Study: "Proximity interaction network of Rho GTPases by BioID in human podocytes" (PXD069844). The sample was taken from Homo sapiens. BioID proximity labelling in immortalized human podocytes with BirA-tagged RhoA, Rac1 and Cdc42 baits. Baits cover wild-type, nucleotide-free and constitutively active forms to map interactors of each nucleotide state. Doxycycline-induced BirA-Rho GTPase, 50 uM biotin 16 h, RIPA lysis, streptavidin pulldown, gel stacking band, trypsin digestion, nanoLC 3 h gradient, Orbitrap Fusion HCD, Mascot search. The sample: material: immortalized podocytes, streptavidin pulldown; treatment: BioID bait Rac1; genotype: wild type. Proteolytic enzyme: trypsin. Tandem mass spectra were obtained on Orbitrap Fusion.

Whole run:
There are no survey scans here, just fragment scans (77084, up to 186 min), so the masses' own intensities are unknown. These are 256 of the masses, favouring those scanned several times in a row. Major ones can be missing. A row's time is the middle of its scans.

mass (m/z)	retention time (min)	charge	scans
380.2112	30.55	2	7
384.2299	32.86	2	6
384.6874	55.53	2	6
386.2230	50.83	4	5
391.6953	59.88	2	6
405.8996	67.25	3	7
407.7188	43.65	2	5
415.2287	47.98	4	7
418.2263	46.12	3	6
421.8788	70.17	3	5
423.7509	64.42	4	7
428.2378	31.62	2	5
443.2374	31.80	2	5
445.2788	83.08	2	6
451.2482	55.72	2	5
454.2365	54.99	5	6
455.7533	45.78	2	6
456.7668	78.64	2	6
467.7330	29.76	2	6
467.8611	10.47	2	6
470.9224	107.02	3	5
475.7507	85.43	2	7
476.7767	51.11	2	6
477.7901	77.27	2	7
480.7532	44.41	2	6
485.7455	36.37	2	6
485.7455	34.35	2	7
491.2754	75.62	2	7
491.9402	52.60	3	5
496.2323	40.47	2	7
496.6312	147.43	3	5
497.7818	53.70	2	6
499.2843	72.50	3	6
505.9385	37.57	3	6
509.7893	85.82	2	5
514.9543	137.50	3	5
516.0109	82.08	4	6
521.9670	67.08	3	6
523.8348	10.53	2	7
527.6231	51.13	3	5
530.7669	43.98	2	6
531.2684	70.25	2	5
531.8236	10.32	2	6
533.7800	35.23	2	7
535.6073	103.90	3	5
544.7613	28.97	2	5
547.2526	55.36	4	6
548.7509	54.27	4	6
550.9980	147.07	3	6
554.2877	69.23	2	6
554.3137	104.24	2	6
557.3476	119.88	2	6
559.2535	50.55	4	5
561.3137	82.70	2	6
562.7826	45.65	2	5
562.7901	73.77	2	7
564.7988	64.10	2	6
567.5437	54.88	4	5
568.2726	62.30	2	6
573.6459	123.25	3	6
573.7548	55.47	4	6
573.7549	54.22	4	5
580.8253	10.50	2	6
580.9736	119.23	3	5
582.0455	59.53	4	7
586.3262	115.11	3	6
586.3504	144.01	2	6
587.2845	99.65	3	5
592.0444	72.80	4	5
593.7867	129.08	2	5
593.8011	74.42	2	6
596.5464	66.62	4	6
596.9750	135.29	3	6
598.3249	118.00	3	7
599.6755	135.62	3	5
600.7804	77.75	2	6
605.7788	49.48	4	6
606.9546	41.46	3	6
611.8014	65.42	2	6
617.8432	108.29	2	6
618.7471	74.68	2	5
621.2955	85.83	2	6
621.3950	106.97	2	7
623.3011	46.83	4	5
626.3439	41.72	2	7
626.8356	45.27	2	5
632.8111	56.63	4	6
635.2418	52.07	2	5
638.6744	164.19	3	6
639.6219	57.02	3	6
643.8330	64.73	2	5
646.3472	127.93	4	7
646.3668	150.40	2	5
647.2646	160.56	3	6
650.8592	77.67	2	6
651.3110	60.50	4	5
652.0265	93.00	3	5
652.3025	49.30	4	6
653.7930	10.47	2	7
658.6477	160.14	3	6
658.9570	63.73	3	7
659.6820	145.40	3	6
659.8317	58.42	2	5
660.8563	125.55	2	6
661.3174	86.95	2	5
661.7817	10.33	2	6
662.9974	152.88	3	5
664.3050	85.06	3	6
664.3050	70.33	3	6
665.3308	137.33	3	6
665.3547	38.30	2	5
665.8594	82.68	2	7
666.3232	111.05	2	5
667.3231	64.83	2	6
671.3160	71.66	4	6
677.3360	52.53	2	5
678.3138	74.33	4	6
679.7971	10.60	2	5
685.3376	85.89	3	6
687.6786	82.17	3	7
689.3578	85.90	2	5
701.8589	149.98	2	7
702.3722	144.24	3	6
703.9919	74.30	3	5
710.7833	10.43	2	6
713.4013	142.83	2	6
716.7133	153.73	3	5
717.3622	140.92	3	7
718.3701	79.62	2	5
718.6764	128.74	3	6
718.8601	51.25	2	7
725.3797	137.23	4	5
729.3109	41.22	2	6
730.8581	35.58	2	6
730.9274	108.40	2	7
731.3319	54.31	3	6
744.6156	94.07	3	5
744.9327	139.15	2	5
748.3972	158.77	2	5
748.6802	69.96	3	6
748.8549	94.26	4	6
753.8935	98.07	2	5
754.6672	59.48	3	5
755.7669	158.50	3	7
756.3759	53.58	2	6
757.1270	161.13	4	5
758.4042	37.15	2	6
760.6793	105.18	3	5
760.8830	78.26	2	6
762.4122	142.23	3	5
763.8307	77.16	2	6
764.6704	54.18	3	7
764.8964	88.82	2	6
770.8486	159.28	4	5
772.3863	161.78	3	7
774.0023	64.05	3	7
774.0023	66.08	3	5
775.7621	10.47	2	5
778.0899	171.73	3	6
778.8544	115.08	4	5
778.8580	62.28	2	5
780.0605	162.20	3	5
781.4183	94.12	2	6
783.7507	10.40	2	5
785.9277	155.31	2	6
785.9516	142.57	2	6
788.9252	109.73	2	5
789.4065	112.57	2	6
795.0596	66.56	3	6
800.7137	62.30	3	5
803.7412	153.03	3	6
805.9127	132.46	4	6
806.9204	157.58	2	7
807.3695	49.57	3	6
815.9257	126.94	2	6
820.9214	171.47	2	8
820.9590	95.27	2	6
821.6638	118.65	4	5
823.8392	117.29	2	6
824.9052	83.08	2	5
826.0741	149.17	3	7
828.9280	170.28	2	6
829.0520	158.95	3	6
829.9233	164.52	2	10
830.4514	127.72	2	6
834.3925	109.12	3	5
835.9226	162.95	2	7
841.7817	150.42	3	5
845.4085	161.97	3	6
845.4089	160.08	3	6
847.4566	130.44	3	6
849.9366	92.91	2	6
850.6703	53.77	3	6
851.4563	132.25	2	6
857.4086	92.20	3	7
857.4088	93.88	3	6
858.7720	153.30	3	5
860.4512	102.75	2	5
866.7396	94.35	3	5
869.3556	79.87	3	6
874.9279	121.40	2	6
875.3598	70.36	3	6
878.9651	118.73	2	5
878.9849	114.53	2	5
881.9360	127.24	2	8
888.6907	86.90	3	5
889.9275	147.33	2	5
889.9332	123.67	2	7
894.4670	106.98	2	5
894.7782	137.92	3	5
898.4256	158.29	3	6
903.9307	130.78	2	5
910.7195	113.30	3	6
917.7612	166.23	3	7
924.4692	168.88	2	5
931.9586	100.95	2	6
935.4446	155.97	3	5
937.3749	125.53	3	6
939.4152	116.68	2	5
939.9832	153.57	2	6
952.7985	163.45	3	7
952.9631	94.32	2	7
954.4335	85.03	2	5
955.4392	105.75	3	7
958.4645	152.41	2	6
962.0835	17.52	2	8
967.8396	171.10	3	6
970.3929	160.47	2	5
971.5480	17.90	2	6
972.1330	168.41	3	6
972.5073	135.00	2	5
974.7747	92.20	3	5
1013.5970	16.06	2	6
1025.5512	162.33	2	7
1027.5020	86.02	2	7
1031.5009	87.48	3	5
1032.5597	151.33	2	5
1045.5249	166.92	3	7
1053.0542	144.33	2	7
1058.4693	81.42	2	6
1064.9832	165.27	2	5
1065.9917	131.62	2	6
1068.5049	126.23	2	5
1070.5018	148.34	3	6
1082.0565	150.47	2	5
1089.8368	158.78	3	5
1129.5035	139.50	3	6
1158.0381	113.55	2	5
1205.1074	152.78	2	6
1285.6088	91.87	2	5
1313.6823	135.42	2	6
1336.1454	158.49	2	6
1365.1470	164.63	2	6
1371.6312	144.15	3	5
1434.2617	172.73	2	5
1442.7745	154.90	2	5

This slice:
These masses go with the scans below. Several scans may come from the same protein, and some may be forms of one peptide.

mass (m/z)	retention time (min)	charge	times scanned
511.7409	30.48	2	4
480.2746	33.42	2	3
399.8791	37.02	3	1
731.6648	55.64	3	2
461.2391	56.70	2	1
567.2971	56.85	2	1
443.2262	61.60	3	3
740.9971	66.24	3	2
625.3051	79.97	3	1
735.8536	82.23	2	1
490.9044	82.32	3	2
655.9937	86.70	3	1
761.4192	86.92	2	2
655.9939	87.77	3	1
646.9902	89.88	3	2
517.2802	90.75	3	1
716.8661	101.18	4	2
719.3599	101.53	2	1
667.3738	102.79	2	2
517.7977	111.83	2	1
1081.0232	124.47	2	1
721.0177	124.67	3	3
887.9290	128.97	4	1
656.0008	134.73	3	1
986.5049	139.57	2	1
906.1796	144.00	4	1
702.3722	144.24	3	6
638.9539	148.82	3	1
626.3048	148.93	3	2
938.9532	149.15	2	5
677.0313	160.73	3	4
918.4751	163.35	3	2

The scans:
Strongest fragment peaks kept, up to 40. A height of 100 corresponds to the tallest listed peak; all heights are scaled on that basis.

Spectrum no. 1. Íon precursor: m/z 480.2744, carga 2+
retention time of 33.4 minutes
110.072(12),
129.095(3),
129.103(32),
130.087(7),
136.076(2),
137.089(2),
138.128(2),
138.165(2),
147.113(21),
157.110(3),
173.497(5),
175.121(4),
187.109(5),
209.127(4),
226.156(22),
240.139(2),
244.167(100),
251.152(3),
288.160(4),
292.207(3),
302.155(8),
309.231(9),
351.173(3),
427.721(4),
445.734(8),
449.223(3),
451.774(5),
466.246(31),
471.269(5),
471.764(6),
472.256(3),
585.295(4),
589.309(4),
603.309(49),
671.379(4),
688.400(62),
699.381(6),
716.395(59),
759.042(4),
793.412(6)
Ranking:
1. RPPDHIPK, confident, 98%
Source protein: Afadin (AFDN, P55196)
Peak assignments: [(110.072, "immonium H"), (129.103, "y1-H2O"), (130.087, "y1-NH3"), (147.113, "y1"), (226.156, "y2-H2O"), (244.167, "y2"), (251.152, "internal-HI"), (302.155, "b5(2+)"), (449.223, "b4-NH3"), (466.246, "b4"), (471.269, "prec-H2O(2+)"), (471.764, "prec-NH3(2+)"), (585.295, "b5-H2O"), (603.309, "b5"), (688.400, "a6"), (716.395, "b6")]

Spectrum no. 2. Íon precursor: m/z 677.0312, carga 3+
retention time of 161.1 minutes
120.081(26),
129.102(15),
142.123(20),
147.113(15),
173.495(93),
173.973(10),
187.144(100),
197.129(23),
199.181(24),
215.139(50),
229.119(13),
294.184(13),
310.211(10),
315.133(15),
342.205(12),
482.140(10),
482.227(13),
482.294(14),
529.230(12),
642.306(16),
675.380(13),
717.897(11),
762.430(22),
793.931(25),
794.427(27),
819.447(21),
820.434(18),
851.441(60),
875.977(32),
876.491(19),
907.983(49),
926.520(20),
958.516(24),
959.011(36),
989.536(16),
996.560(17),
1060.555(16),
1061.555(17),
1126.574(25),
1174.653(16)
Ranking:
1. ITLDAQDVLAHLVQM[Oxidation]AFK, fairly confident, 90%
Source protein: Afadin (AFDN, P55196)
Peak assignments: [(120.081, "immonium F"), (129.102, "y1-H2O"), (147.113, "y1"), (187.144, "a2"), (197.129, "b2-H2O"), (215.139, "b2"), (229.119, "internal-LD"), (294.184, "y2"), (310.211, "b3-H2O"), (315.133, "internal-DAQ"), (793.931, "y14(2+)"), (794.427, "y14(2+) isotope"), (819.447, "y15-CH4SO(2+)"), (851.441, "y15(2+)"), (907.983, "y16(2+)"), (958.516, "y17(2+)"), (959.011, "y17(2+) isotope"), (989.536, "y8"), (1060.555, "y9"), (1061.555, "y9 isotope")]

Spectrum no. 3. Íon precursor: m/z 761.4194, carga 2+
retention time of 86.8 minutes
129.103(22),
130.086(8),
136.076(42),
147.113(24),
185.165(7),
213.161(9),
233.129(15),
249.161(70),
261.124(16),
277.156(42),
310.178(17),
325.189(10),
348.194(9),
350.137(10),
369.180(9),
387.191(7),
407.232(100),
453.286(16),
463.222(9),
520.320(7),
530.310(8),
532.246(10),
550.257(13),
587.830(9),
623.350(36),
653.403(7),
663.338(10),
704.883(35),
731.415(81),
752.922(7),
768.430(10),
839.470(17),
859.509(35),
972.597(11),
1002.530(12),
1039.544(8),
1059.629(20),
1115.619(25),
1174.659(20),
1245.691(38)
Ranking:
1. IYADSLKPNIPYK, confident, 99%
Source protein: Afadin (AFDN, P55196)
Peak assignments: [(129.103, "y1-H2O"), (130.086, "y1-NH3"), (136.076, "immonium Y"), (147.113, "y1"), (233.129, "internal-PY-CO"), (249.161, "a2"), (261.124, "internal-PY"), (277.156, "b2"), (310.178, "y2"), (325.189, "internal-PNI"), (348.194, "b3"), (350.137, "internal-YAD"), (387.191, "internal-ADSL"), (407.232, "y3"), (453.286, "internal-LKPN"), (463.222, "b4"), (520.320, "y4"), (530.310, "y9(2+)"), (532.246, "b5-H2O"), (550.257, "b5"), (587.830, "y10(2+)"), (623.350, "y11(2+)"), (663.338, "b6"), (704.883, "y12(2+)"), (731.415, "y6"), (859.509, "y7"), (972.597, "y8"), (1002.530, "b9"), (1059.629, "y9"), (1115.619, "b10"), (1174.659, "y10"), (1245.691, "y11")]

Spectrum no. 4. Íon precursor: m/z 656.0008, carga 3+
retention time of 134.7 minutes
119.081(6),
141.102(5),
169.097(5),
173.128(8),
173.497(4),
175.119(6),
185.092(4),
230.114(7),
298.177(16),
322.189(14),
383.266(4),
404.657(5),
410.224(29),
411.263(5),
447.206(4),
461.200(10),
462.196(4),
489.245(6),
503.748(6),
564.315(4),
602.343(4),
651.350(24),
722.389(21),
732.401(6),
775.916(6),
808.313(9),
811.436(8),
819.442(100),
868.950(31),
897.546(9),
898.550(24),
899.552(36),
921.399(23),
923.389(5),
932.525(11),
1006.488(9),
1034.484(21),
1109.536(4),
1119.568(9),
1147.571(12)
Ranking:
1. TQDASGPELILPASIEFR, carrying a sodium ion in place of a proton (+21.982 Da) at an undetermined site, fairly confident, 90%
Source protein: Afadin (AFDN, P55196)
Peak assignments: [(141.102, "internal-PA-CO"), (169.097, "internal-PA"), (175.119, "y1"), (230.114, "b2"), (322.189, "y2"), (410.224, "y7(2+)"), (564.315, "y4"), (651.350, "y5"), (722.389, "y6"), (732.401, "y13(2+)"), (775.916, "y14(2+)"), (808.313, "b8"), (811.436, "y15(2+)"), (819.442, "y7"), (868.950, "y16(2+)"), (921.399, "b9"), (932.525, "y8"), (1006.488, "a10"), (1034.484, "b10"), (1119.568, "a11"), (1147.571, "b11")]

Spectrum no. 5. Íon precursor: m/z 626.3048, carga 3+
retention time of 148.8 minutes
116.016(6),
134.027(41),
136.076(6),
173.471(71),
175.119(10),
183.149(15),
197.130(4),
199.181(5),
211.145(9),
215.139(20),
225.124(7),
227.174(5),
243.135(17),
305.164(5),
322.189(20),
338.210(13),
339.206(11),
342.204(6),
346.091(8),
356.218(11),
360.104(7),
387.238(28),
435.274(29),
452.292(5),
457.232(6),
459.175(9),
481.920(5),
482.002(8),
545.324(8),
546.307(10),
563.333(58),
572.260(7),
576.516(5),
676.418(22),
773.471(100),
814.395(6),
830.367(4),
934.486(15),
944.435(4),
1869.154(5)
Ranking:
1. EIILDDDEC[Carboxymethyl]PLQIFR, confident, 99%
Source protein: Afadin (AFDN, P55196)
Peak assignments: [(175.119, "y1"), (183.149, "internal-PL-CO"), (199.181, "internal-II-CO"), (211.145, "internal-PL"), (215.139, "a2"), (225.124, "b2-H2O"), (227.174, "internal-II"), (243.135, "b2"), (305.164, "y2-NH3"), (322.189, "y2"), (338.210, "b3-H2O"), (339.206, "internal-PLQ"), (342.204, "internal-ILD"), (346.091, "internal-DDD"), (356.218, "b3"), (360.104, "internal-DDE"), (387.238, "y6(2+)"), (435.274, "y3"), (452.292, "internal-PLQI"), (457.232, "internal-ILDD"), (459.175, "internal-LDDD"), (545.324, "y4-H2O"), (546.307, "y4-NH3"), (563.333, "y4"), (676.418, "y5"), (773.471, "y6"), (814.395, "b7"), (934.486, "y7")]

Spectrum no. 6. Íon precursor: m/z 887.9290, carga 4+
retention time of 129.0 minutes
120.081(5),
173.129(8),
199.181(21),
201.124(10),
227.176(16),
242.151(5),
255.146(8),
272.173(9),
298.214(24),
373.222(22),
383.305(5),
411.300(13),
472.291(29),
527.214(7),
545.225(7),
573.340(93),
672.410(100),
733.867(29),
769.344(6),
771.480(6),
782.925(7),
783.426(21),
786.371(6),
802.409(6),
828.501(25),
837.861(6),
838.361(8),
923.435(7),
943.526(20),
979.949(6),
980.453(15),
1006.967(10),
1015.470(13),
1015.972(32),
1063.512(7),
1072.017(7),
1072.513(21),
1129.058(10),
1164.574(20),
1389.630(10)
Ranking:
1. LDDNSIQLFGPGIQPHHC[Carboxymethyl]DLTNMDGVVTVTPR at M+1, fairly confident, 90%
Source protein: Afadin (AFDN, P55196)
Peak assignments: [(120.081, "immonium F"), (201.124, "a2"), (242.151, "internal-IQ"), (255.146, "y2-NH3"), (272.173, "y2"), (373.222, "y3"), (472.291, "y4"), (527.214, "b5-H2O"), (545.225, "b5"), (573.340, "y5"), (672.410, "y6"), (769.344, "b7-NH3"), (771.480, "y7"), (786.371, "b7"), (828.501, "y8"), (943.526, "y9"), (1006.967, "b18-H2O(2+)"), (1015.972, "b18(2+)")]

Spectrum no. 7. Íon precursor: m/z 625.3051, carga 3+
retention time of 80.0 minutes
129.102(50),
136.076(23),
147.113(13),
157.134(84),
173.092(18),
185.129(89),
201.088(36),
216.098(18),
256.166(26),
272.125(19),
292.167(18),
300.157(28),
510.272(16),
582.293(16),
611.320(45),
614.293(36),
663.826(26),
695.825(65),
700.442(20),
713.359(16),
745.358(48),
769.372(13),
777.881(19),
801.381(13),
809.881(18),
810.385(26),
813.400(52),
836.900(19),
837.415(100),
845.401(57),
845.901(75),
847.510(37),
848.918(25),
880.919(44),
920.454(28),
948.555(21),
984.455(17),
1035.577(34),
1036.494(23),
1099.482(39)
Ranking:
1. LAAEVYKDM[Oxidation]PETSFTR, confident, 99%
Source protein: Afadin (AFDN, P55196)
Peak assignments: [(136.076, "immonium Y"), (157.134, "a2"), (173.092, "internal-AE-CO"), (185.129, "b2"), (201.088, "internal-AE"), (256.166, "b3"), (272.125, "internal-AAE"), (292.167, "internal-YK"), (300.157, "internal-AEV"), (510.272, "y4"), (582.293, "y10-CH4SO(2+)"), (611.320, "y5"), (614.293, "y10(2+)"), (663.826, "y11-CH4SO(2+)"), (695.825, "y11(2+)"), (713.359, "y12-CH4SO(2+)"), (745.358, "y12(2+)"), (777.881, "y13-CH4SO(2+)"), (809.881, "y13(2+)"), (810.385, "y13(2+) isotope"), (813.400, "y14-CH4SO(2+)"), (837.415, "y7"), (845.401, "y14(2+)"), (845.901, "y14(2+) isotope"), (848.918, "y15-CH4SO(2+)"), (880.919, "y15(2+)"), (920.454, "y8-CH4SO"), (984.455, "y8"), (1099.482, "y9")]

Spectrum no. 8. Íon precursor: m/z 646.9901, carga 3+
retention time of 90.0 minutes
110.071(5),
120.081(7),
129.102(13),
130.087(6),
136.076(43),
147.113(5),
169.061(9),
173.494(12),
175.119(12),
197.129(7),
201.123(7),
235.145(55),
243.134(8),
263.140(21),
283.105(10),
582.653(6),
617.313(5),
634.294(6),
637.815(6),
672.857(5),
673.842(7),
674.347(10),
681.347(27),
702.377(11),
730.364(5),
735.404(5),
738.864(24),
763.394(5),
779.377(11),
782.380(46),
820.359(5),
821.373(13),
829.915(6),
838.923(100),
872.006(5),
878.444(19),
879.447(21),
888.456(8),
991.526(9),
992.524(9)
Ranking:
1. YVLSN[Deamidated]QYRPDISPTER, confident, 98%
Source protein: Afadin (AFDN, P55196)
Peak assignments: [(136.076, "immonium Y"), (175.119, "y1"), (201.123, "internal-LS"), (235.145, "a2"), (263.140, "b2"), (617.313, "y10(2+)"), (681.347, "y11(2+)"), (702.377, "y6"), (738.864, "y12(2+)"), (782.380, "y13(2+)"), (829.915, "y14-H2O(2+)"), (838.923, "y14(2+)"), (879.447, "y15-H2O(2+)"), (888.456, "y15(2+)")]

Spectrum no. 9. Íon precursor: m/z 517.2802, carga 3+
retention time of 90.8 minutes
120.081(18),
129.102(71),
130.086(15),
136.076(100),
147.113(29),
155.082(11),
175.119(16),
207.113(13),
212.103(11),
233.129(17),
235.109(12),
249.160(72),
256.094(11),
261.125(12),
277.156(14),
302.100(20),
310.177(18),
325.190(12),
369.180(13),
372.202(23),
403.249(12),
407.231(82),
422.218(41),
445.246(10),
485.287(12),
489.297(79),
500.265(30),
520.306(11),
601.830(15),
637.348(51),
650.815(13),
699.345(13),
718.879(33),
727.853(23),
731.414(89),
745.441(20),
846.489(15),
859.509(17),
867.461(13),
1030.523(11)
Relative to scan 3, the neutral mass is about 27.99 Da heavier. Shared peaks include scan 3's b2, y1, y2, y3, y6 and y7. Moved by the same mass, divided by the ion's charge: that scan's b9 to 1030.523, y10(2+) to 601.830, y11(2+) to 637.348, y12(2+) to 718.879.
Ranking:
1. IYADS[Formyl]LKPNIPYK, fairly confident, 85%
2. another sequence or form, doubtful, 15%
Source protein: Afadin (AFDN, P55196)
Peak assignments: [(129.102, "y1-H2O"), (130.086, "y1-NH3"), (136.076, "immonium Y"), (147.113, "y1"), (207.113, "internal-YA-CO"), (212.103, "internal-PN"), (233.129, "internal-PY-CO"), (235.109, "internal-YA"), (249.160, "a2"), (261.125, "internal-PY"), (277.156, "b2"), (302.100, "internal-ADS[Formyl]"), (310.177, "y2"), (325.190, "internal-PNI"), (407.231, "y3"), (601.830, "y10(2+)"), (637.348, "y11(2+)"), (718.879, "y12(2+)"), (731.414, "y6"), (859.509, "y7"), (1030.523, "b9")]

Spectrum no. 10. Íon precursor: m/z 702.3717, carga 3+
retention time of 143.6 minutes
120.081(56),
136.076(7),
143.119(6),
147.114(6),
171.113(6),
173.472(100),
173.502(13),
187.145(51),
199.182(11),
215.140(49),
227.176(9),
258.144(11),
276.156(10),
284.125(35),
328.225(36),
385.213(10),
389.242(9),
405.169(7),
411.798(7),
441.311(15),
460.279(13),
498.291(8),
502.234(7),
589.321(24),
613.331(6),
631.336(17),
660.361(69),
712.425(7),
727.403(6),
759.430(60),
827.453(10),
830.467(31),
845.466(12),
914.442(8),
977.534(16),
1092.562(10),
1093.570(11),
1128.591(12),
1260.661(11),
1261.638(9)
Ranking:
1. TILLSTTDPADFAVAEALEK, confident, 99%
Source protein: Afadin (AFDN, P55196)
Peak assignments: [(120.081, "immonium F"), (143.119, "internal-AV-CO"), (147.114, "y1"), (171.113, "internal-AV"), (187.145, "a2"), (199.182, "internal-IL-CO"), (215.140, "b2"), (227.176, "internal-IL"), (258.144, "y2-H2O"), (276.156, "y2"), (284.125, "internal-DPA"), (328.225, "b3"), (385.213, "internal-AEAL"), (389.242, "y3"), (441.311, "b4"), (460.279, "y4"), (502.234, "internal-PADFA"), (589.321, "y5"), (660.361, "y6"), (712.425, "b7-H2O"), (759.430, "y7"), (827.453, "b8-H2O"), (830.467, "y8"), (845.466, "b8"), (977.534, "y9"), (1092.562, "y10"), (1093.570, "y10 isotope"), (1128.591, "b11"), (1260.661, "y12")]

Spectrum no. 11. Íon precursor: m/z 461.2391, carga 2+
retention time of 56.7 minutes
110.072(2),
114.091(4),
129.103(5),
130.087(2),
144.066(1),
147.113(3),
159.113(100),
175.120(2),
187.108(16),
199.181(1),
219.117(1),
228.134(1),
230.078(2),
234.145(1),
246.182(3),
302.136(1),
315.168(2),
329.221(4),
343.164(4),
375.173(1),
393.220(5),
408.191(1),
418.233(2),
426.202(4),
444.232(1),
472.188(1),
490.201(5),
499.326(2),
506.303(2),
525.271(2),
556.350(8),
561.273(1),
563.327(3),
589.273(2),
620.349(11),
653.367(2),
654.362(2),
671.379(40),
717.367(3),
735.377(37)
Ranking:
1. SVDGGLM[Oxidation]VK, confident, 99%
Source protein: Afadin (AFDN, P55196)
Peak assignments: [(129.103, "y1-H2O"), (130.087, "y1-NH3"), (147.113, "y1"), (159.113, "a2"), (187.108, "b2"), (228.134, "internal-GGL"), (230.078, "internal-DGG"), (246.182, "y2"), (302.136, "b3"), (329.221, "y3-CH4SO"), (343.164, "internal-DGGL"), (375.173, "internal-GGLM[Oxidation]"), (393.220, "y3"), (499.326, "y5-CH4SO"), (506.303, "y4"), (556.350, "y6-CH4SO"), (563.327, "y5"), (620.349, "y6"), (671.379, "y7-CH4SO"), (717.367, "y7-H2O"), (735.377, "y7")]

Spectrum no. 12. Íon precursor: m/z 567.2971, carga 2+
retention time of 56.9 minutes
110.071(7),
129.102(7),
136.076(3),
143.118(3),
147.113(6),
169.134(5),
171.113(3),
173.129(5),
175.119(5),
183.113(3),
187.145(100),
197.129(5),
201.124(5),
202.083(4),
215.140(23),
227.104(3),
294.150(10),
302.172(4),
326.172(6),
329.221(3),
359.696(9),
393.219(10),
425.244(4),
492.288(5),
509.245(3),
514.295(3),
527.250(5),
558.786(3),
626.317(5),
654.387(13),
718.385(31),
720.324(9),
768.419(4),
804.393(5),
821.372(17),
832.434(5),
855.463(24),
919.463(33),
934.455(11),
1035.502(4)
Ranking:
1. TISNPEVVM[Oxidation]K, confident, 99%
Source protein: Afadin (AFDN, P55196)
Peak assignments: [(129.102, "y1-H2O"), (147.113, "y1"), (187.145, "a2"), (197.129, "b2-H2O"), (202.083, "internal-SN"), (215.140, "b2"), (227.104, "internal-PE"), (294.150, "y2"), (302.172, "b3"), (326.172, "internal-PEV"), (329.221, "y3-CH4SO"), (359.696, "y6(2+)"), (393.219, "y3"), (425.244, "internal-PEVV"), (492.288, "y4"), (558.786, "prec-NH3(2+)"), (654.387, "y6-CH4SO"), (718.385, "y6"), (832.434, "y7"), (855.463, "y8-CH4SO"), (919.463, "y8")]
Another precursor seems to contribute: VTLTSEEEAR (2+, m/z 567.79): y1 175.119, b2 201.124, y6 720.324, y7 821.372, y8 934.455, y9 1035.502

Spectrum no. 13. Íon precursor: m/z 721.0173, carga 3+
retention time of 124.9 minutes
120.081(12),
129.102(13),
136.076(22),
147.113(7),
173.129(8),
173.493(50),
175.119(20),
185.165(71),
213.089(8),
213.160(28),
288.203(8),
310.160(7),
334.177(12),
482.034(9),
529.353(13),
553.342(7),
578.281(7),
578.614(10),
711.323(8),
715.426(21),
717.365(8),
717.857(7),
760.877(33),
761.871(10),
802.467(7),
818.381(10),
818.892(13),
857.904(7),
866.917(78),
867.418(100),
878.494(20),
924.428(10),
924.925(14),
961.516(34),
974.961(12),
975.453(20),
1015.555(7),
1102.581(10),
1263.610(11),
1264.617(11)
Ranking:
1. LVTDPDSGLC[Carboxymethyl]SHYWGAIIR, confident, 99%
Source protein: Afadin (AFDN, P55196)
Peak assignments: [(136.076, "immonium Y"), (175.119, "y1"), (185.165, "a2"), (213.089, "internal-DP"), (213.160, "b2"), (288.203, "y2"), (529.353, "y5"), (715.426, "y6"), (717.365, "y12(2+)"), (760.877, "y13(2+)"), (818.381, "y14(2+)"), (857.904, "y15-H2O(2+)"), (866.917, "y15(2+)"), (867.418, "y15(2+) isotope"), (878.494, "y7"), (924.428, "y16(2+)"), (924.925, "y16(2+) isotope"), (974.961, "y17(2+)"), (1015.555, "y8"), (1102.581, "y9"), (1263.610, "y10"), (1264.617, "y10 isotope")]

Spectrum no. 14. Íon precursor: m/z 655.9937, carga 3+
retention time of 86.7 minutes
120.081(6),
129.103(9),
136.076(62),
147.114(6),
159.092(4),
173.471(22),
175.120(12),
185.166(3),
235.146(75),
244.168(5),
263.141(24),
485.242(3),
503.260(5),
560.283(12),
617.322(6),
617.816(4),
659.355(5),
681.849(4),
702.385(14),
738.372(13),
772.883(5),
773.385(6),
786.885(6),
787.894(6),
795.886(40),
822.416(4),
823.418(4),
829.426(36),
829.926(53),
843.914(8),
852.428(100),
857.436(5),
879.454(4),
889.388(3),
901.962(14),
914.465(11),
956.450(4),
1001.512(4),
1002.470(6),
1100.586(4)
Compared with scan 8, the neutral mass is about 27.01 Da heavier. Recurring here: that scan's b2, y1, y6 and y10(2+). Shifted by that mass, divided by the ion's charge: that scan's y13(2+) to 795.886, y14(2+) to 852.428, y15(2+) to 901.962.
Ranking:
1. YVLS[Formyl]NQYRPDISPTER, fairly confident, 90%
Source protein: Afadin (AFDN, P55196)
Peak assignments: [(136.076, "immonium Y"), (175.120, "y1"), (235.146, "a2"), (263.141, "b2"), (485.242, "y4-NH3"), (617.322, "y10(2+)"), (702.385, "y6"), (738.372, "y12(2+)"), (772.883, "b13-NH3(2+)"), (773.385, "b13-NH3(2+) isotope"), (786.885, "y13-H2O(2+)"), (795.886, "y13(2+)"), (843.914, "y14-NH3(2+)"), (852.428, "y14(2+)"), (901.962, "y15(2+)"), (914.465, "y8")]

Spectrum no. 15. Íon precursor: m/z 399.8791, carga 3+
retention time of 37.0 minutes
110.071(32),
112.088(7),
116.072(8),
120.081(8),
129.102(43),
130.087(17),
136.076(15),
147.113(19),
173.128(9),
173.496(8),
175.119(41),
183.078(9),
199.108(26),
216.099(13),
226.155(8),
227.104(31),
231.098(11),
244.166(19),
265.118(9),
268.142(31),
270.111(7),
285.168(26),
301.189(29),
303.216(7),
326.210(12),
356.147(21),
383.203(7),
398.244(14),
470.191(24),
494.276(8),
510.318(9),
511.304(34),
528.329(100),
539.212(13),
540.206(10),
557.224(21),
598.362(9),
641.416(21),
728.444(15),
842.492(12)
Ranking:
1. PEENSLQRPK, confident, 99%
Source protein: Afadin (AFDN, P55196)
Peak assignments: [(112.088, "immonium R-NH3"), (129.102, "y1-H2O"), (130.087, "y1-NH3"), (147.113, "y1"), (199.108, "a2"), (226.155, "y2-H2O"), (227.104, "b2"), (244.166, "y2"), (285.168, "internal-QR"), (356.147, "b3"), (470.191, "b4"), (510.318, "y4-H2O"), (511.304, "y4-NH3"), (528.329, "y4"), (539.212, "b5-H2O"), (557.224, "b5"), (641.416, "y5"), (728.444, "y6"), (842.492, "y7")]

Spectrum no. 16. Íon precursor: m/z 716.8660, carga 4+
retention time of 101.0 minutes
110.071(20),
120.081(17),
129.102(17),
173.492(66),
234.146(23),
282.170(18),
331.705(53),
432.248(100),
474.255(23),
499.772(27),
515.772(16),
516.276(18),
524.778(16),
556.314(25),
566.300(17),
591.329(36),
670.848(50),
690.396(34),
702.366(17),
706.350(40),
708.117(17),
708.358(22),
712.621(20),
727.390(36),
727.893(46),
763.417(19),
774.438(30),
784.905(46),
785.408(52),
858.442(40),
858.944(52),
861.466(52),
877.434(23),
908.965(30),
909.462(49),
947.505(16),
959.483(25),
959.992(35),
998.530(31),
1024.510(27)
Ranking:
1. HK[Carboxymethyl]PGIVQETTFDLGGDIHSGTALPTSK, leaning, 70%
2. another sequence or form, doubtful, 30%
Source protein: Afadin (AFDN, P55196), if the peptide is right
Peak assignments: [(110.071, "immonium H"), (120.081, "immonium F"), (129.102, "y1-H2O"), (234.146, "y2"), (432.248, "y4"), (474.255, "b8(2+)"), (499.772, "y10(2+)"), (515.772, "b9-H2O(2+)"), (516.276, "b9-H2O(2+) isotope"), (524.778, "b9(2+)"), (556.314, "y11(2+)"), (566.300, "b10-H2O(2+)"), (591.329, "b5"), (670.848, "y14(2+)"), (690.396, "b6"), (706.350, "b12(2+)"), (712.621, "prec-NH3(4+)"), (727.390, "y15(2+)"), (727.893, "y15(2+) isotope"), (774.438, "y8"), (784.905, "y16(2+)"), (785.408, "y16(2+) isotope"), (858.442, "y17(2+)"), (858.944, "y17(2+) isotope"), (861.466, "y9"), (877.434, "b16(2+)"), (908.965, "y18(2+)"), (909.462, "y18(2+) isotope"), (947.505, "b8"), (959.483, "y19(2+)"), (959.992, "y19(2+) isotope"), (998.530, "y10")]

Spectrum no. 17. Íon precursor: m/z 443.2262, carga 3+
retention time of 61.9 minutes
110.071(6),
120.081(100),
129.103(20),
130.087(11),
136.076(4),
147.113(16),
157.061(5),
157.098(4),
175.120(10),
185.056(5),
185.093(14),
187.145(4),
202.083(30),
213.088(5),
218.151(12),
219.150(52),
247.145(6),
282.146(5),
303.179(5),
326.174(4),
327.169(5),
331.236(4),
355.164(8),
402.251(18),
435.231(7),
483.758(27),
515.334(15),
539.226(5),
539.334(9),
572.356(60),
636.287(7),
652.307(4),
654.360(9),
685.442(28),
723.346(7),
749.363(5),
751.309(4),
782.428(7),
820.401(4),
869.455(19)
Ranking:
1. FVDPSQDHALAK, confident, 99%
Source protein: Afadin (AFDN, P55196)
Peak assignments: [(110.071, "immonium H"), (120.081, "immonium F"), (129.103, "y1-H2O"), (130.087, "y1-NH3"), (147.113, "y1"), (157.098, "internal-PS-CO"), (185.093, "internal-PS"), (213.088, "internal-DP"), (218.151, "y2"), (219.150, "a2"), (247.145, "b2"), (331.236, "y3"), (435.231, "y8(2+)"), (483.758, "y9(2+)"), (539.334, "y5"), (654.360, "y6"), (782.428, "y7"), (869.455, "y8")]

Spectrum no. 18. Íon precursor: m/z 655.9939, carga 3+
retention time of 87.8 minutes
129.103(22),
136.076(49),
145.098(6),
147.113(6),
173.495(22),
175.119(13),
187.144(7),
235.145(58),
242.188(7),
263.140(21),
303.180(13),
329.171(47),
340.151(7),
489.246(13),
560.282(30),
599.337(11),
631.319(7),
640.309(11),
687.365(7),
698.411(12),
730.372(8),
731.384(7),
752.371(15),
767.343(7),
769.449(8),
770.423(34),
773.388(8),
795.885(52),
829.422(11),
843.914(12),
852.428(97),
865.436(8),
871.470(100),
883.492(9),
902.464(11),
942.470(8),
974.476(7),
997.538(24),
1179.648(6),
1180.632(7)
Ranking:
1. YVLSNQYRPDIS[Formyl]PTER, doubtful, 30%
2. YVLSNQYRPDISPT[Formyl]ER, doubtful, 10%
3. another sequence or form, tentative, 60%
Source protein: Afadin (AFDN, P55196), if the peptide is right
Peak assignments, taking the likeliest candidate: [(136.076, "immonium Y"), (175.119, "y1"), (235.145, "a2"), (263.140, "b2"), (560.282, "b5-NH3"), (631.319, "y10(2+)"), (687.365, "b6-H2O"), (730.372, "y6"), (752.371, "y12(2+)"), (795.885, "y13(2+)"), (843.914, "y14-NH3(2+)"), (852.428, "y14(2+)"), (942.470, "y8")]

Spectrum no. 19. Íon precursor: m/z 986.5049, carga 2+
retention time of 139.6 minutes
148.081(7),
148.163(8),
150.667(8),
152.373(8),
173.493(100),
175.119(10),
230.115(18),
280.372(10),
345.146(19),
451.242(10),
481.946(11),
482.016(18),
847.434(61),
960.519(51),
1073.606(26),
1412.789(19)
Ranking:
1. TQDASGPELILPAS[Formyl]IEFR, doubtful, 35%
2. another sequence or form, leaning, 65%
Source protein: Afadin (AFDN, P55196), if the peptide is right
Peak assignments: [(175.119, "y1"), (230.115, "b2"), (345.146, "b3"), (847.434, "y7"), (960.519, "y8"), (1073.606, "y9"), (1412.789, "y12")]

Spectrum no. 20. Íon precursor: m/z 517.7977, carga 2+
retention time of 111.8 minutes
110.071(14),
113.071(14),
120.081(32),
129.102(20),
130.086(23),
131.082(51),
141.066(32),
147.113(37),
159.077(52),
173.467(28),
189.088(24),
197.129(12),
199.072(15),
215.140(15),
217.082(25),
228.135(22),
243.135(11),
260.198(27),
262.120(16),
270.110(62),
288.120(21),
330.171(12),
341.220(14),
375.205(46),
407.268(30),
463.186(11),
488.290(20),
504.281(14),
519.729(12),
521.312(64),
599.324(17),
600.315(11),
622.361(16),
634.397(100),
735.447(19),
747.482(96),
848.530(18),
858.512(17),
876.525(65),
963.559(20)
Ranking:
1. ASELLNFIK, confident, 99%
Source protein: Afadin (AFDN, P55196)
Peak assignments: [(120.081, "immonium F"), (129.102, "y1-H2O"), (130.086, "y1-NH3"), (131.082, "a2"), (141.066, "b2-H2O"), (147.113, "y1"), (159.077, "b2"), (189.088, "internal-SE-CO"), (199.072, "internal-SE-H2O"), (215.140, "internal-EL-CO"), (217.082, "internal-SE"), (228.135, "internal-LN"), (243.135, "internal-EL"), (260.198, "y2"), (262.120, "internal-NF"), (270.110, "b3-H2O"), (288.120, "b3"), (330.171, "internal-SEL"), (341.220, "internal-LLN"), (375.205, "internal-LNF"), (407.268, "y3"), (488.290, "internal-LLNF"), (504.281, "y4-NH3"), (521.312, "y4"), (634.397, "y5"), (747.482, "y6"), (858.512, "y7-H2O"), (876.525, "y7"), (963.559, "y8")]

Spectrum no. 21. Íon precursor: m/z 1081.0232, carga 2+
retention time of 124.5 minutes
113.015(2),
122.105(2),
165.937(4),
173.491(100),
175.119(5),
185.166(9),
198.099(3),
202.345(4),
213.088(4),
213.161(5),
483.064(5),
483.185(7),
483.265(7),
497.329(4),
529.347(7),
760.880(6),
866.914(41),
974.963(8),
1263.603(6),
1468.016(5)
The same neutral mass as scan 13, in a different charge state and at about the same time. The peaks in common include that scan's b2, y1, y5, y10, y13(2+), y15(2+) and y17(2+).
Ranking:
1. LVTDPDSGLC[Carboxymethyl]SHYWGAIIR, fairly confident, 90%
Source protein: Afadin (AFDN, P55196)
Peak assignments: [(175.119, "y1"), (185.166, "a2"), (213.161, "b2"), (529.347, "y5"), (760.880, "y13(2+)"), (866.914, "y15(2+)"), (974.963, "y17(2+)"), (1263.603, "y10")]

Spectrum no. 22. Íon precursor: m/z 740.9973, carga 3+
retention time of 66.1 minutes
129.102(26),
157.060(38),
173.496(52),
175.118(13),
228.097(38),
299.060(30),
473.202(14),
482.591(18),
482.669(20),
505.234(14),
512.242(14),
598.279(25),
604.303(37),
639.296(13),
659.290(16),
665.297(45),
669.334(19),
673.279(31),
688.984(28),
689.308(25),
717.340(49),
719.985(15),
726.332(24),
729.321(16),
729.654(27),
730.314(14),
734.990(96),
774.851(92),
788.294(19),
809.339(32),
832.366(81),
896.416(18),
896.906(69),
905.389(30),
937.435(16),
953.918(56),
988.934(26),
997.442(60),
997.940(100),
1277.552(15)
Ranking:
1. [Formyl]-QASDKDDRPFQGEDVENSR, fairly confident, 90%
Source protein: Afadin (AFDN, P55196)
Peak assignments: [(157.060, "b1"), (175.118, "y1"), (228.097, "b2"), (505.234, "y4"), (604.303, "y5"), (665.297, "y17(3+)"), (673.279, "b6"), (717.340, "y12(2+)"), (734.990, "prec-H2O(3+)"), (774.851, "y13(2+)"), (788.294, "b7"), (809.339, "b14(2+)"), (832.366, "y14(2+)"), (896.416, "y15(2+)"), (905.389, "y8"), (953.918, "y16(2+)"), (988.934, "y17-NH3(2+)"), (997.442, "y17(2+)"), (997.940, "y17(2+) isotope")]

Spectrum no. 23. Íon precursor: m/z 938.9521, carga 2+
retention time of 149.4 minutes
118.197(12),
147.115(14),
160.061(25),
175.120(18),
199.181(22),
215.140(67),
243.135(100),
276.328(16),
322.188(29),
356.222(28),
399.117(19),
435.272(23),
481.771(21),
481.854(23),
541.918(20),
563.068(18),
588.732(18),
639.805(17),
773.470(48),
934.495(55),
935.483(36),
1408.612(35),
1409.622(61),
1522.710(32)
The same neutral mass as scan 5, at another charge. Shared peaks include scan 5's b2, b3, y1, y2, y3, y6 and y7.
Ranking:
1. EIILDDDEC[Carboxymethyl]PLQIFR, confident, 99%
Source protein: Afadin (AFDN, P55196)
Peak assignments: [(175.120, "y1"), (215.140, "a2"), (243.135, "b2"), (322.188, "y2"), (356.222, "b3"), (435.272, "y3"), (773.470, "y6"), (934.495, "y7"), (1408.612, "y11")]

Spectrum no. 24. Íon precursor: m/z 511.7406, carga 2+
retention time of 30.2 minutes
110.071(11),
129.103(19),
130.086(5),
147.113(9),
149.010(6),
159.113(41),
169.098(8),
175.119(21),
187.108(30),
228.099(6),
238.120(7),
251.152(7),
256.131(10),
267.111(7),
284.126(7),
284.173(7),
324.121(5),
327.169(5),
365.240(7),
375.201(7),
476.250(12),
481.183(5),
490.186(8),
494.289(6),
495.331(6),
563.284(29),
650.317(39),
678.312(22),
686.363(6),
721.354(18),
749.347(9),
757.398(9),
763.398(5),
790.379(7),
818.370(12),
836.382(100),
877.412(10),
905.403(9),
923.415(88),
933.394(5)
Ranking:
1. VSS[Formyl]ASSTAER, tentative, 50%
2. VSSAS[Formyl]STAER, tentative, 40%
Source protein: Afadin (AFDN, P55196)
Peak assignments, taking the likeliest candidate: [(159.113, "a2"), (169.098, "b2-H2O"), (175.119, "y1"), (187.108, "b2"), (284.126, "b3-H2O"), (375.201, "y3"), (476.250, "y4"), (563.284, "y5"), (650.317, "y6"), (721.354, "y7"), (818.370, "y8-H2O"), (836.382, "y8"), (905.403, "y9-H2O"), (923.415, "y9")]

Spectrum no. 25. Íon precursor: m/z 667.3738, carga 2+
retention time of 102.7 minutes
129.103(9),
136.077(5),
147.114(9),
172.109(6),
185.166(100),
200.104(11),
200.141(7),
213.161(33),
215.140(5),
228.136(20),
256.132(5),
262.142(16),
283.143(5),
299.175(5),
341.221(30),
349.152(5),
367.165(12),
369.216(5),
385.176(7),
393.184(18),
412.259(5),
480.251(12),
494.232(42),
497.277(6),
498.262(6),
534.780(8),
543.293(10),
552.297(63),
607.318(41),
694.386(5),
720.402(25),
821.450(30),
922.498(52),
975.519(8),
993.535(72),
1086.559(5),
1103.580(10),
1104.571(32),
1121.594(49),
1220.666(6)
Ranking:
1. IVQATTLLTMDK, confident, 99%
Source protein: Afadin (AFDN, P55196)
Peak assignments: [(129.103, "y1-H2O"), (147.114, "y1"), (172.109, "internal-QA-CO"), (185.166, "a2"), (200.104, "internal-QA"), (200.141, "internal-VQ-CO"), (213.161, "b2"), (215.140, "internal-TL"), (228.136, "internal-VQ"), (262.142, "y2"), (299.175, "internal-VQA"), (341.221, "b3"), (393.184, "y3"), (412.259, "b4"), (494.232, "y4"), (497.277, "y9(2+)"), (552.297, "y10-H2O(2+)"), (607.318, "y5"), (720.402, "y6"), (821.450, "y7"), (922.498, "y8"), (975.519, "y9-H2O"), (993.535, "y9"), (1103.580, "y10-H2O"), (1104.571, "y10-NH3"), (1121.594, "y10"), (1220.666, "y11")]

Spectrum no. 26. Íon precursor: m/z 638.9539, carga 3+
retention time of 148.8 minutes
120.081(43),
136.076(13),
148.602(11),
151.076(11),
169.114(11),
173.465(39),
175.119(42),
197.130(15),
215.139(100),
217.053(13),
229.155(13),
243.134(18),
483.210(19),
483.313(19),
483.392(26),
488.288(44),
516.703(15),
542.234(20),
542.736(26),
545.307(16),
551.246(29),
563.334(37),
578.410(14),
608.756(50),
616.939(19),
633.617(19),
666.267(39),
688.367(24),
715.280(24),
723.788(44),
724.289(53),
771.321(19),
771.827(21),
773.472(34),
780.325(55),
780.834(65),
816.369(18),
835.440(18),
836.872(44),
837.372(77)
Compared with scan 5, this peptide measures about 37.95 Da heavier. Shared peaks include scan 5's b2, y1, y4 and y6.
Ranking:
1. EIILDDDEC[Carboxymethyl]PLQIFR, carrying a calcium ion in place of two protons (+37.947 Da) at an undetermined site, fairly confident, 90%
Source protein: Afadin (AFDN, P55196)
Peak assignments: [(120.081, "immonium F"), (175.119, "y1"), (215.139, "a2"), (243.134, "b2"), (542.234, "y8-H2O(2+)"), (542.736, "y8-NH3(2+)"), (551.246, "y8(2+)"), (563.334, "y4"), (608.756, "y9(2+)"), (666.267, "y10(2+)"), (715.280, "y11-NH3(2+)"), (723.788, "y11(2+)"), (724.289, "y11(2+) isotope"), (771.321, "y12-H2O(2+)"), (771.827, "y12-NH3(2+)"), (773.472, "y6"), (780.325, "y12(2+)"), (780.834, "y12(2+) isotope"), (836.872, "y13(2+)"), (837.372, "y13(2+) isotope")]

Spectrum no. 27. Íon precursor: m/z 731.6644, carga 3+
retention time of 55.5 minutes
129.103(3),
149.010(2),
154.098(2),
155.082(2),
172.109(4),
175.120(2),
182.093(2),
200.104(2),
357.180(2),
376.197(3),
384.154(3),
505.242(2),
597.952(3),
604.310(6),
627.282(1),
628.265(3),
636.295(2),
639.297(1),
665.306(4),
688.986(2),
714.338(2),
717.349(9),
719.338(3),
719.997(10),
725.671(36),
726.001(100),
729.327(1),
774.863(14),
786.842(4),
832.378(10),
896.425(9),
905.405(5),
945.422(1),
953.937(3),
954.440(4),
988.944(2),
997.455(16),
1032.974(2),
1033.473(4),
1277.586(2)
Relative to scan 22, this peptide measures about 28.00 Da lighter. Recurring here: scan 22's y8, y12(2+), y13(2+), y14(2+), y15(2+), y16(2+), y17(2+) and y17(3+). Shifted by that mass: that scan's b2 to 200.104.
Ranking:
1. QASDKDDRPFQGEDVENSR, confident, 99%
Source protein: Afadin (AFDN, P55196)
Peak assignments: [(172.109, "a2"), (175.120, "y1"), (182.093, "b2-H2O"), (200.104, "b2"), (376.197, "y3"), (384.154, "b4-H2O"), (505.242, "y4"), (604.310, "y5"), (627.282, "b6-H2O"), (628.265, "b6-NH3"), (636.295, "b11-NH3(2+)"), (639.297, "y11(2+)"), (665.306, "y17(3+)"), (688.986, "y18(3+)"), (717.349, "y12(2+)"), (719.338, "y6"), (725.671, "prec-H2O(3+)"), (726.001, "prec-NH3(3+)"), (729.327, "b13-NH3(2+)"), (774.863, "y13(2+)"), (786.842, "b14-NH3(2+)"), (832.378, "y14(2+)"), (896.425, "y15(2+)"), (905.405, "y8"), (945.422, "y16-NH3(2+)"), (953.937, "y16(2+)"), (954.440, "y16(2+) isotope"), (988.944, "y17-NH3(2+)"), (997.455, "y17(2+)"), (1032.974, "y18(2+)"), (1033.473, "y9"), (1277.586, "y11")]

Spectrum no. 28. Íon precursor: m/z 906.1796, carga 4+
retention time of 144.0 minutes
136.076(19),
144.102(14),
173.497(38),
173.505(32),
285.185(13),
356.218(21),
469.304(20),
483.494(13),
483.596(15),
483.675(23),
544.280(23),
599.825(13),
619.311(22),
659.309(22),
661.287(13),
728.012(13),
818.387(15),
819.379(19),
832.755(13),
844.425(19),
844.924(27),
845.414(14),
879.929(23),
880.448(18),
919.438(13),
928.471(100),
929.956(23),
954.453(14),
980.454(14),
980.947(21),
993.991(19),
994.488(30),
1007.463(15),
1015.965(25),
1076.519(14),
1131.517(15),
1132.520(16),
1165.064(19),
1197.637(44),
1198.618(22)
Ranking:
1. YLVHC[Carboxymethyl]LQSELNNYMPAFLDDPEENSLQRPK, tentative, 60%
2. another sequence or form, tentative, 40%
Source protein: Afadin (AFDN, P55196), if the peptide is right
Peak assignments: [(136.076, "immonium Y"), (356.218, "y6-NH3(2+)"), (544.280, "internal-PAFLD"), (619.311, "y16(3+)"), (659.309, "internal-PAFLDD"), (818.387, "b13(2+)"), (844.425, "y14(2+)"), (844.924, "y14(2+) isotope"), (879.929, "y15(2+)"), (928.471, "y16(2+)"), (993.991, "y17(2+)"), (994.488, "y17(2+) isotope"), (1131.517, "b9"), (1132.520, "y19(2+)"), (1197.637, "y10")]

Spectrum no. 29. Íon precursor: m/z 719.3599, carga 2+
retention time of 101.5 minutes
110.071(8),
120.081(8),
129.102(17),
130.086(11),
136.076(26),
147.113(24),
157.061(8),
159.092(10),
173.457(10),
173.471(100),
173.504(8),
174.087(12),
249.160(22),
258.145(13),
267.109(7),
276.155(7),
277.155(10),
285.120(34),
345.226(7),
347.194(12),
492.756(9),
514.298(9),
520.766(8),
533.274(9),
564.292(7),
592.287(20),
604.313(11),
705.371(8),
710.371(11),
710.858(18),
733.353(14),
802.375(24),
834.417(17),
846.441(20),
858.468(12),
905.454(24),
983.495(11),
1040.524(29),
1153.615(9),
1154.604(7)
Ranking:
1. [Formyl]-QQLGHIEAWAEK, fairly confident, 90%
Source protein: Afadin (AFDN, P55196)
Peak assignments: [(110.071, "immonium H"), (129.102, "y1-H2O"), (130.086, "y1-NH3"), (147.113, "y1"), (157.061, "b1"), (159.092, "immonium W"), (258.145, "y2-H2O"), (267.109, "b2-H2O"), (276.155, "y2"), (285.120, "b2"), (347.194, "y3"), (520.766, "y9(2+)"), (533.274, "y4"), (564.292, "a5"), (592.287, "b5"), (604.313, "y5"), (705.371, "b6"), (710.858, "prec-NH3(2+)"), (733.353, "y6"), (834.417, "b7"), (846.441, "y7"), (905.454, "b8"), (983.495, "y8"), (1040.524, "y9"), (1153.615, "y10")]

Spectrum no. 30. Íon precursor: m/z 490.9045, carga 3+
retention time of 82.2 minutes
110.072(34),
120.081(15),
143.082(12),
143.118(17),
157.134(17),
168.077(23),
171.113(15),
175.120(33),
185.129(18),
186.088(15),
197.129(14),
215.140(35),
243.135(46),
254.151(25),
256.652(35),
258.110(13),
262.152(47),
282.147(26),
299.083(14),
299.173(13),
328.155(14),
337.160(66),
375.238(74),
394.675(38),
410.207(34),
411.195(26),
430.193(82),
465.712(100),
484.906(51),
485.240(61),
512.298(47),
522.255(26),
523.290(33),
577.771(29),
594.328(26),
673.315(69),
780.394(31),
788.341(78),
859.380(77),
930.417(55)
Ranking:
1. QGLELAADC[Carboxymethyl]HLSR, confident, 99%
Source protein: Afadin (AFDN, P55196)
Peak assignments: [(110.072, "immonium H"), (143.082, "internal-AA"), (143.118, "internal-GL-CO"), (157.134, "internal-LA-CO"), (168.077, "b2-H2O"), (171.113, "internal-GL"), (175.120, "y1"), (185.129, "internal-LA"), (186.088, "b2"), (215.140, "internal-LE-CO"), (243.135, "internal-LE"), (256.652, "y4(2+)"), (258.110, "internal-AAD"), (262.152, "y2"), (282.147, "b3-NH3"), (299.083, "internal-C[Carboxymethyl]H"), (299.173, "b3"), (328.155, "y5-H2O(2+)"), (337.160, "y5(2+)"), (375.238, "y3"), (394.675, "y6(2+)"), (410.207, "b4-H2O"), (411.195, "b4-NH3"), (430.193, "y7(2+)"), (465.712, "y8(2+)"), (484.906, "prec-H2O(3+)"), (485.240, "prec-H2O(3+) isotope"), (512.298, "y4"), (522.255, "y9(2+)"), (523.290, "b5-H2O"), (577.771, "y10-H2O(2+)"), (594.328, "b6-H2O"), (673.315, "y5"), (780.394, "b8-H2O"), (788.341, "y6"), (859.380, "y7"), (930.417, "y8")]

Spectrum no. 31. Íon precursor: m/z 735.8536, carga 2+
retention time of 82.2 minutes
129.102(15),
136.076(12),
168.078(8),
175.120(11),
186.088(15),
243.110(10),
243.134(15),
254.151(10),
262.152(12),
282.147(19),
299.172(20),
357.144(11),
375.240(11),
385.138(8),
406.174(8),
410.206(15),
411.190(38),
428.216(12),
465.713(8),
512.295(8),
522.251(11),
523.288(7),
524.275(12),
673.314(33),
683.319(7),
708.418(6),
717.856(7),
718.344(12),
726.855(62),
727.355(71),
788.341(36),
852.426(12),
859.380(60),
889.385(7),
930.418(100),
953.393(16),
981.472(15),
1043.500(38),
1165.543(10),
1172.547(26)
Same neutral mass as scan 30, at another charge and at about the same time. The peaks in common include scan 30's y3, y4, y5, y6, y7, y8, y8(2+) and y9(2+).
Ranking:
1. QGLELAADC[Carboxymethyl]HLSR, confident, 99%
Source protein: Afadin (AFDN, P55196)
Peak assignments: [(168.078, "b2-H2O"), (175.120, "y1"), (186.088, "b2"), (243.134, "internal-LE"), (262.152, "y2"), (282.147, "b3-NH3"), (299.172, "b3"), (375.240, "y3"), (410.206, "b4-H2O"), (411.190, "b4-NH3"), (428.216, "b4"), (465.713, "y8(2+)"), (512.295, "y4"), (522.251, "y9(2+)"), (523.288, "b5-H2O"), (524.275, "b5-NH3"), (673.314, "y5"), (726.855, "prec-H2O(2+)"), (727.355, "prec-NH3(2+)"), (788.341, "y6"), (859.380, "y7"), (930.418, "y8"), (1043.500, "y9"), (1172.547, "y10")]

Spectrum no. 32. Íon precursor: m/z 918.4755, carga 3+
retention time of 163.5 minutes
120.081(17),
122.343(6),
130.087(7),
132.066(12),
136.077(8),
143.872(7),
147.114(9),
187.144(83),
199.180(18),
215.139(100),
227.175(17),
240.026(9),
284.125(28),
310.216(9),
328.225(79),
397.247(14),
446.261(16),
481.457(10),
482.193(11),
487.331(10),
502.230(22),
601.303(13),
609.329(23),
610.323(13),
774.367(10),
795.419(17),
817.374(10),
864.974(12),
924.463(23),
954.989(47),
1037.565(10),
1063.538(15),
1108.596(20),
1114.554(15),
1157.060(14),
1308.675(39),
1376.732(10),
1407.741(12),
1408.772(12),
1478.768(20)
Compared with scan 10, this peptide measures about 648.31 Da heavier. The peaks in common include scan 10's b2, b3 and y1. Shifted by that mass: scan 10's y2 to 924.463 (y7 here), y3 to 1037.565 (y8 here), y4 to 1108.596 (y9 here), y6 to 1308.675 (y11 here), y7 to 1407.741 (y12 here).
Ranking:
1. TILLSTTDPADFAVAEALEK[Carboxymethyl]YGLEK, leaning, 75%
2. another sequence or form, doubtful, 25%
Source protein: Afadin (AFDN, P55196), if the peptide is right
Peak assignments: [(120.081, "immonium F"), (130.087, "y1-NH3"), (136.077, "immonium Y"), (147.114, "y1"), (187.144, "a2"), (199.180, "internal-IL-CO"), (215.139, "b2"), (227.175, "internal-IL"), (284.125, "internal-DPA"), (310.216, "b3-H2O"), (328.225, "b3"), (446.261, "y4"), (502.230, "internal-PADFA"), (601.303, "internal-PADFAV"), (609.329, "y5"), (610.323, "y10-H2O(2+)"), (795.419, "y6"), (924.463, "y7"), (954.989, "y17(2+)"), (1037.565, "y8"), (1108.596, "y9"), (1157.060, "y21(2+)"), (1308.675, "y11"), (1407.741, "y12"), (1478.768, "y13")]

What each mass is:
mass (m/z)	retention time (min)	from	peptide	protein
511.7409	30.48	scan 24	VSS[Formyl]ASSTAER (site uncertain)	AFDN
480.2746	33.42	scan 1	RPPDHIPK	AFDN
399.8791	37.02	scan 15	PEENSLQRPK	AFDN
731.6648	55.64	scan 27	QASDKDDRPFQGEDVENSR	AFDN
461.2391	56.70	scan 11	SVDGGLM[Oxidation]VK	AFDN
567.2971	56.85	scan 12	TISNPEVVM[Oxidation]K	AFDN
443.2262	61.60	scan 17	FVDPSQDHALAK	AFDN
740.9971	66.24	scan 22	[Formyl]-QASDKDDRPFQGEDVENSR	AFDN
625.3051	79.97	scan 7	LAAEVYKDM[Oxidation]PETSFTR	AFDN
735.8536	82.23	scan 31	QGLELAADC[Carboxymethyl]HLSR	AFDN
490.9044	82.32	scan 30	QGLELAADC[Carboxymethyl]HLSR	AFDN
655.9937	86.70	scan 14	YVLS[Formyl]NQYRPDISPTER	AFDN
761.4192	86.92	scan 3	IYADSLKPNIPYK	AFDN
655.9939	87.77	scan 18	YVLSNQYRPDIS[Formyl]PTER (only a guess)	AFDN, if the peptide is right
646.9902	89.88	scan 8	YVLSN[Deamidated]QYRPDISPTER	AFDN
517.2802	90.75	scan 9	IYADS[Formyl]LKPNIPYK	AFDN
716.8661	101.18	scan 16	HK[Carboxymethyl]PGIVQETTFDLGGDIHSGTALPTSK (uncertain)	AFDN, if the peptide is right
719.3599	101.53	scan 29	[Formyl]-QQLGHIEAWAEK	AFDN
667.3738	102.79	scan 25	IVQATTLLTMDK	AFDN
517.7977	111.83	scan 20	ASELLNFIK	AFDN
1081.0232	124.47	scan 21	LVTDPDSGLC[Carboxymethyl]SHYWGAIIR	AFDN
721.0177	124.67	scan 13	LVTDPDSGLC[Carboxymethyl]SHYWGAIIR	AFDN
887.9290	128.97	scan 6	LDDNSIQLFGPGIQPHHC[Carboxymethyl]DLTNMDGVVTVTPR at M+1	AFDN
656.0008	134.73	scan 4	TQDASGPELILPASIEFR with a sodium ion in place of a proton (+21.982 Da) (unlocalised)	AFDN
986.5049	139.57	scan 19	TQDASGPELILPAS[Formyl]IEFR (only a guess)	AFDN, if the peptide is right
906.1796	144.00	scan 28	YLVHC[Carboxymethyl]LQSELNNYMPAFLDDPEENSLQRPK (uncertain)	AFDN, if the peptide is right
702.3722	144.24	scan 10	TILLSTTDPADFAVAEALEK	AFDN
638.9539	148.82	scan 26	EIILDDDEC[Carboxymethyl]PLQIFR plus a calcium ion in place of two protons (+37.947 Da), site not determined	AFDN
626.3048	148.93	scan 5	EIILDDDEC[Carboxymethyl]PLQIFR	AFDN
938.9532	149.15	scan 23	EIILDDDEC[Carboxymethyl]PLQIFR	AFDN
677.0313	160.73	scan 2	ITLDAQDVLAHLVQM[Oxidation]AFK	AFDN
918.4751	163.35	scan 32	TILLSTTDPADFAVAEALEK[Carboxymethyl]YGLEK (uncertain)	AFDN, if the peptide is right

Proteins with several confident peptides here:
- Scans 1, 2, 3, 4, 5, 6, 7, 8, 9, 10, 11, 12, 13, 14, 15, 17, 20, 21, 22, 23, 24, 25, 26, 27, 29, 30 and 31: 20 peptides of Afadin (AFDN, P55196). These scans cover residues 179-223, 252-284, 316-330, 346-353, 433-464, 499-510, 512-520, 560-569, 591-608, 644-659, 695-703, 711-728, 749-758 and 802-857 of its 1824 residues. Scans 16, 18, 19, 28 and 32 may belong here too.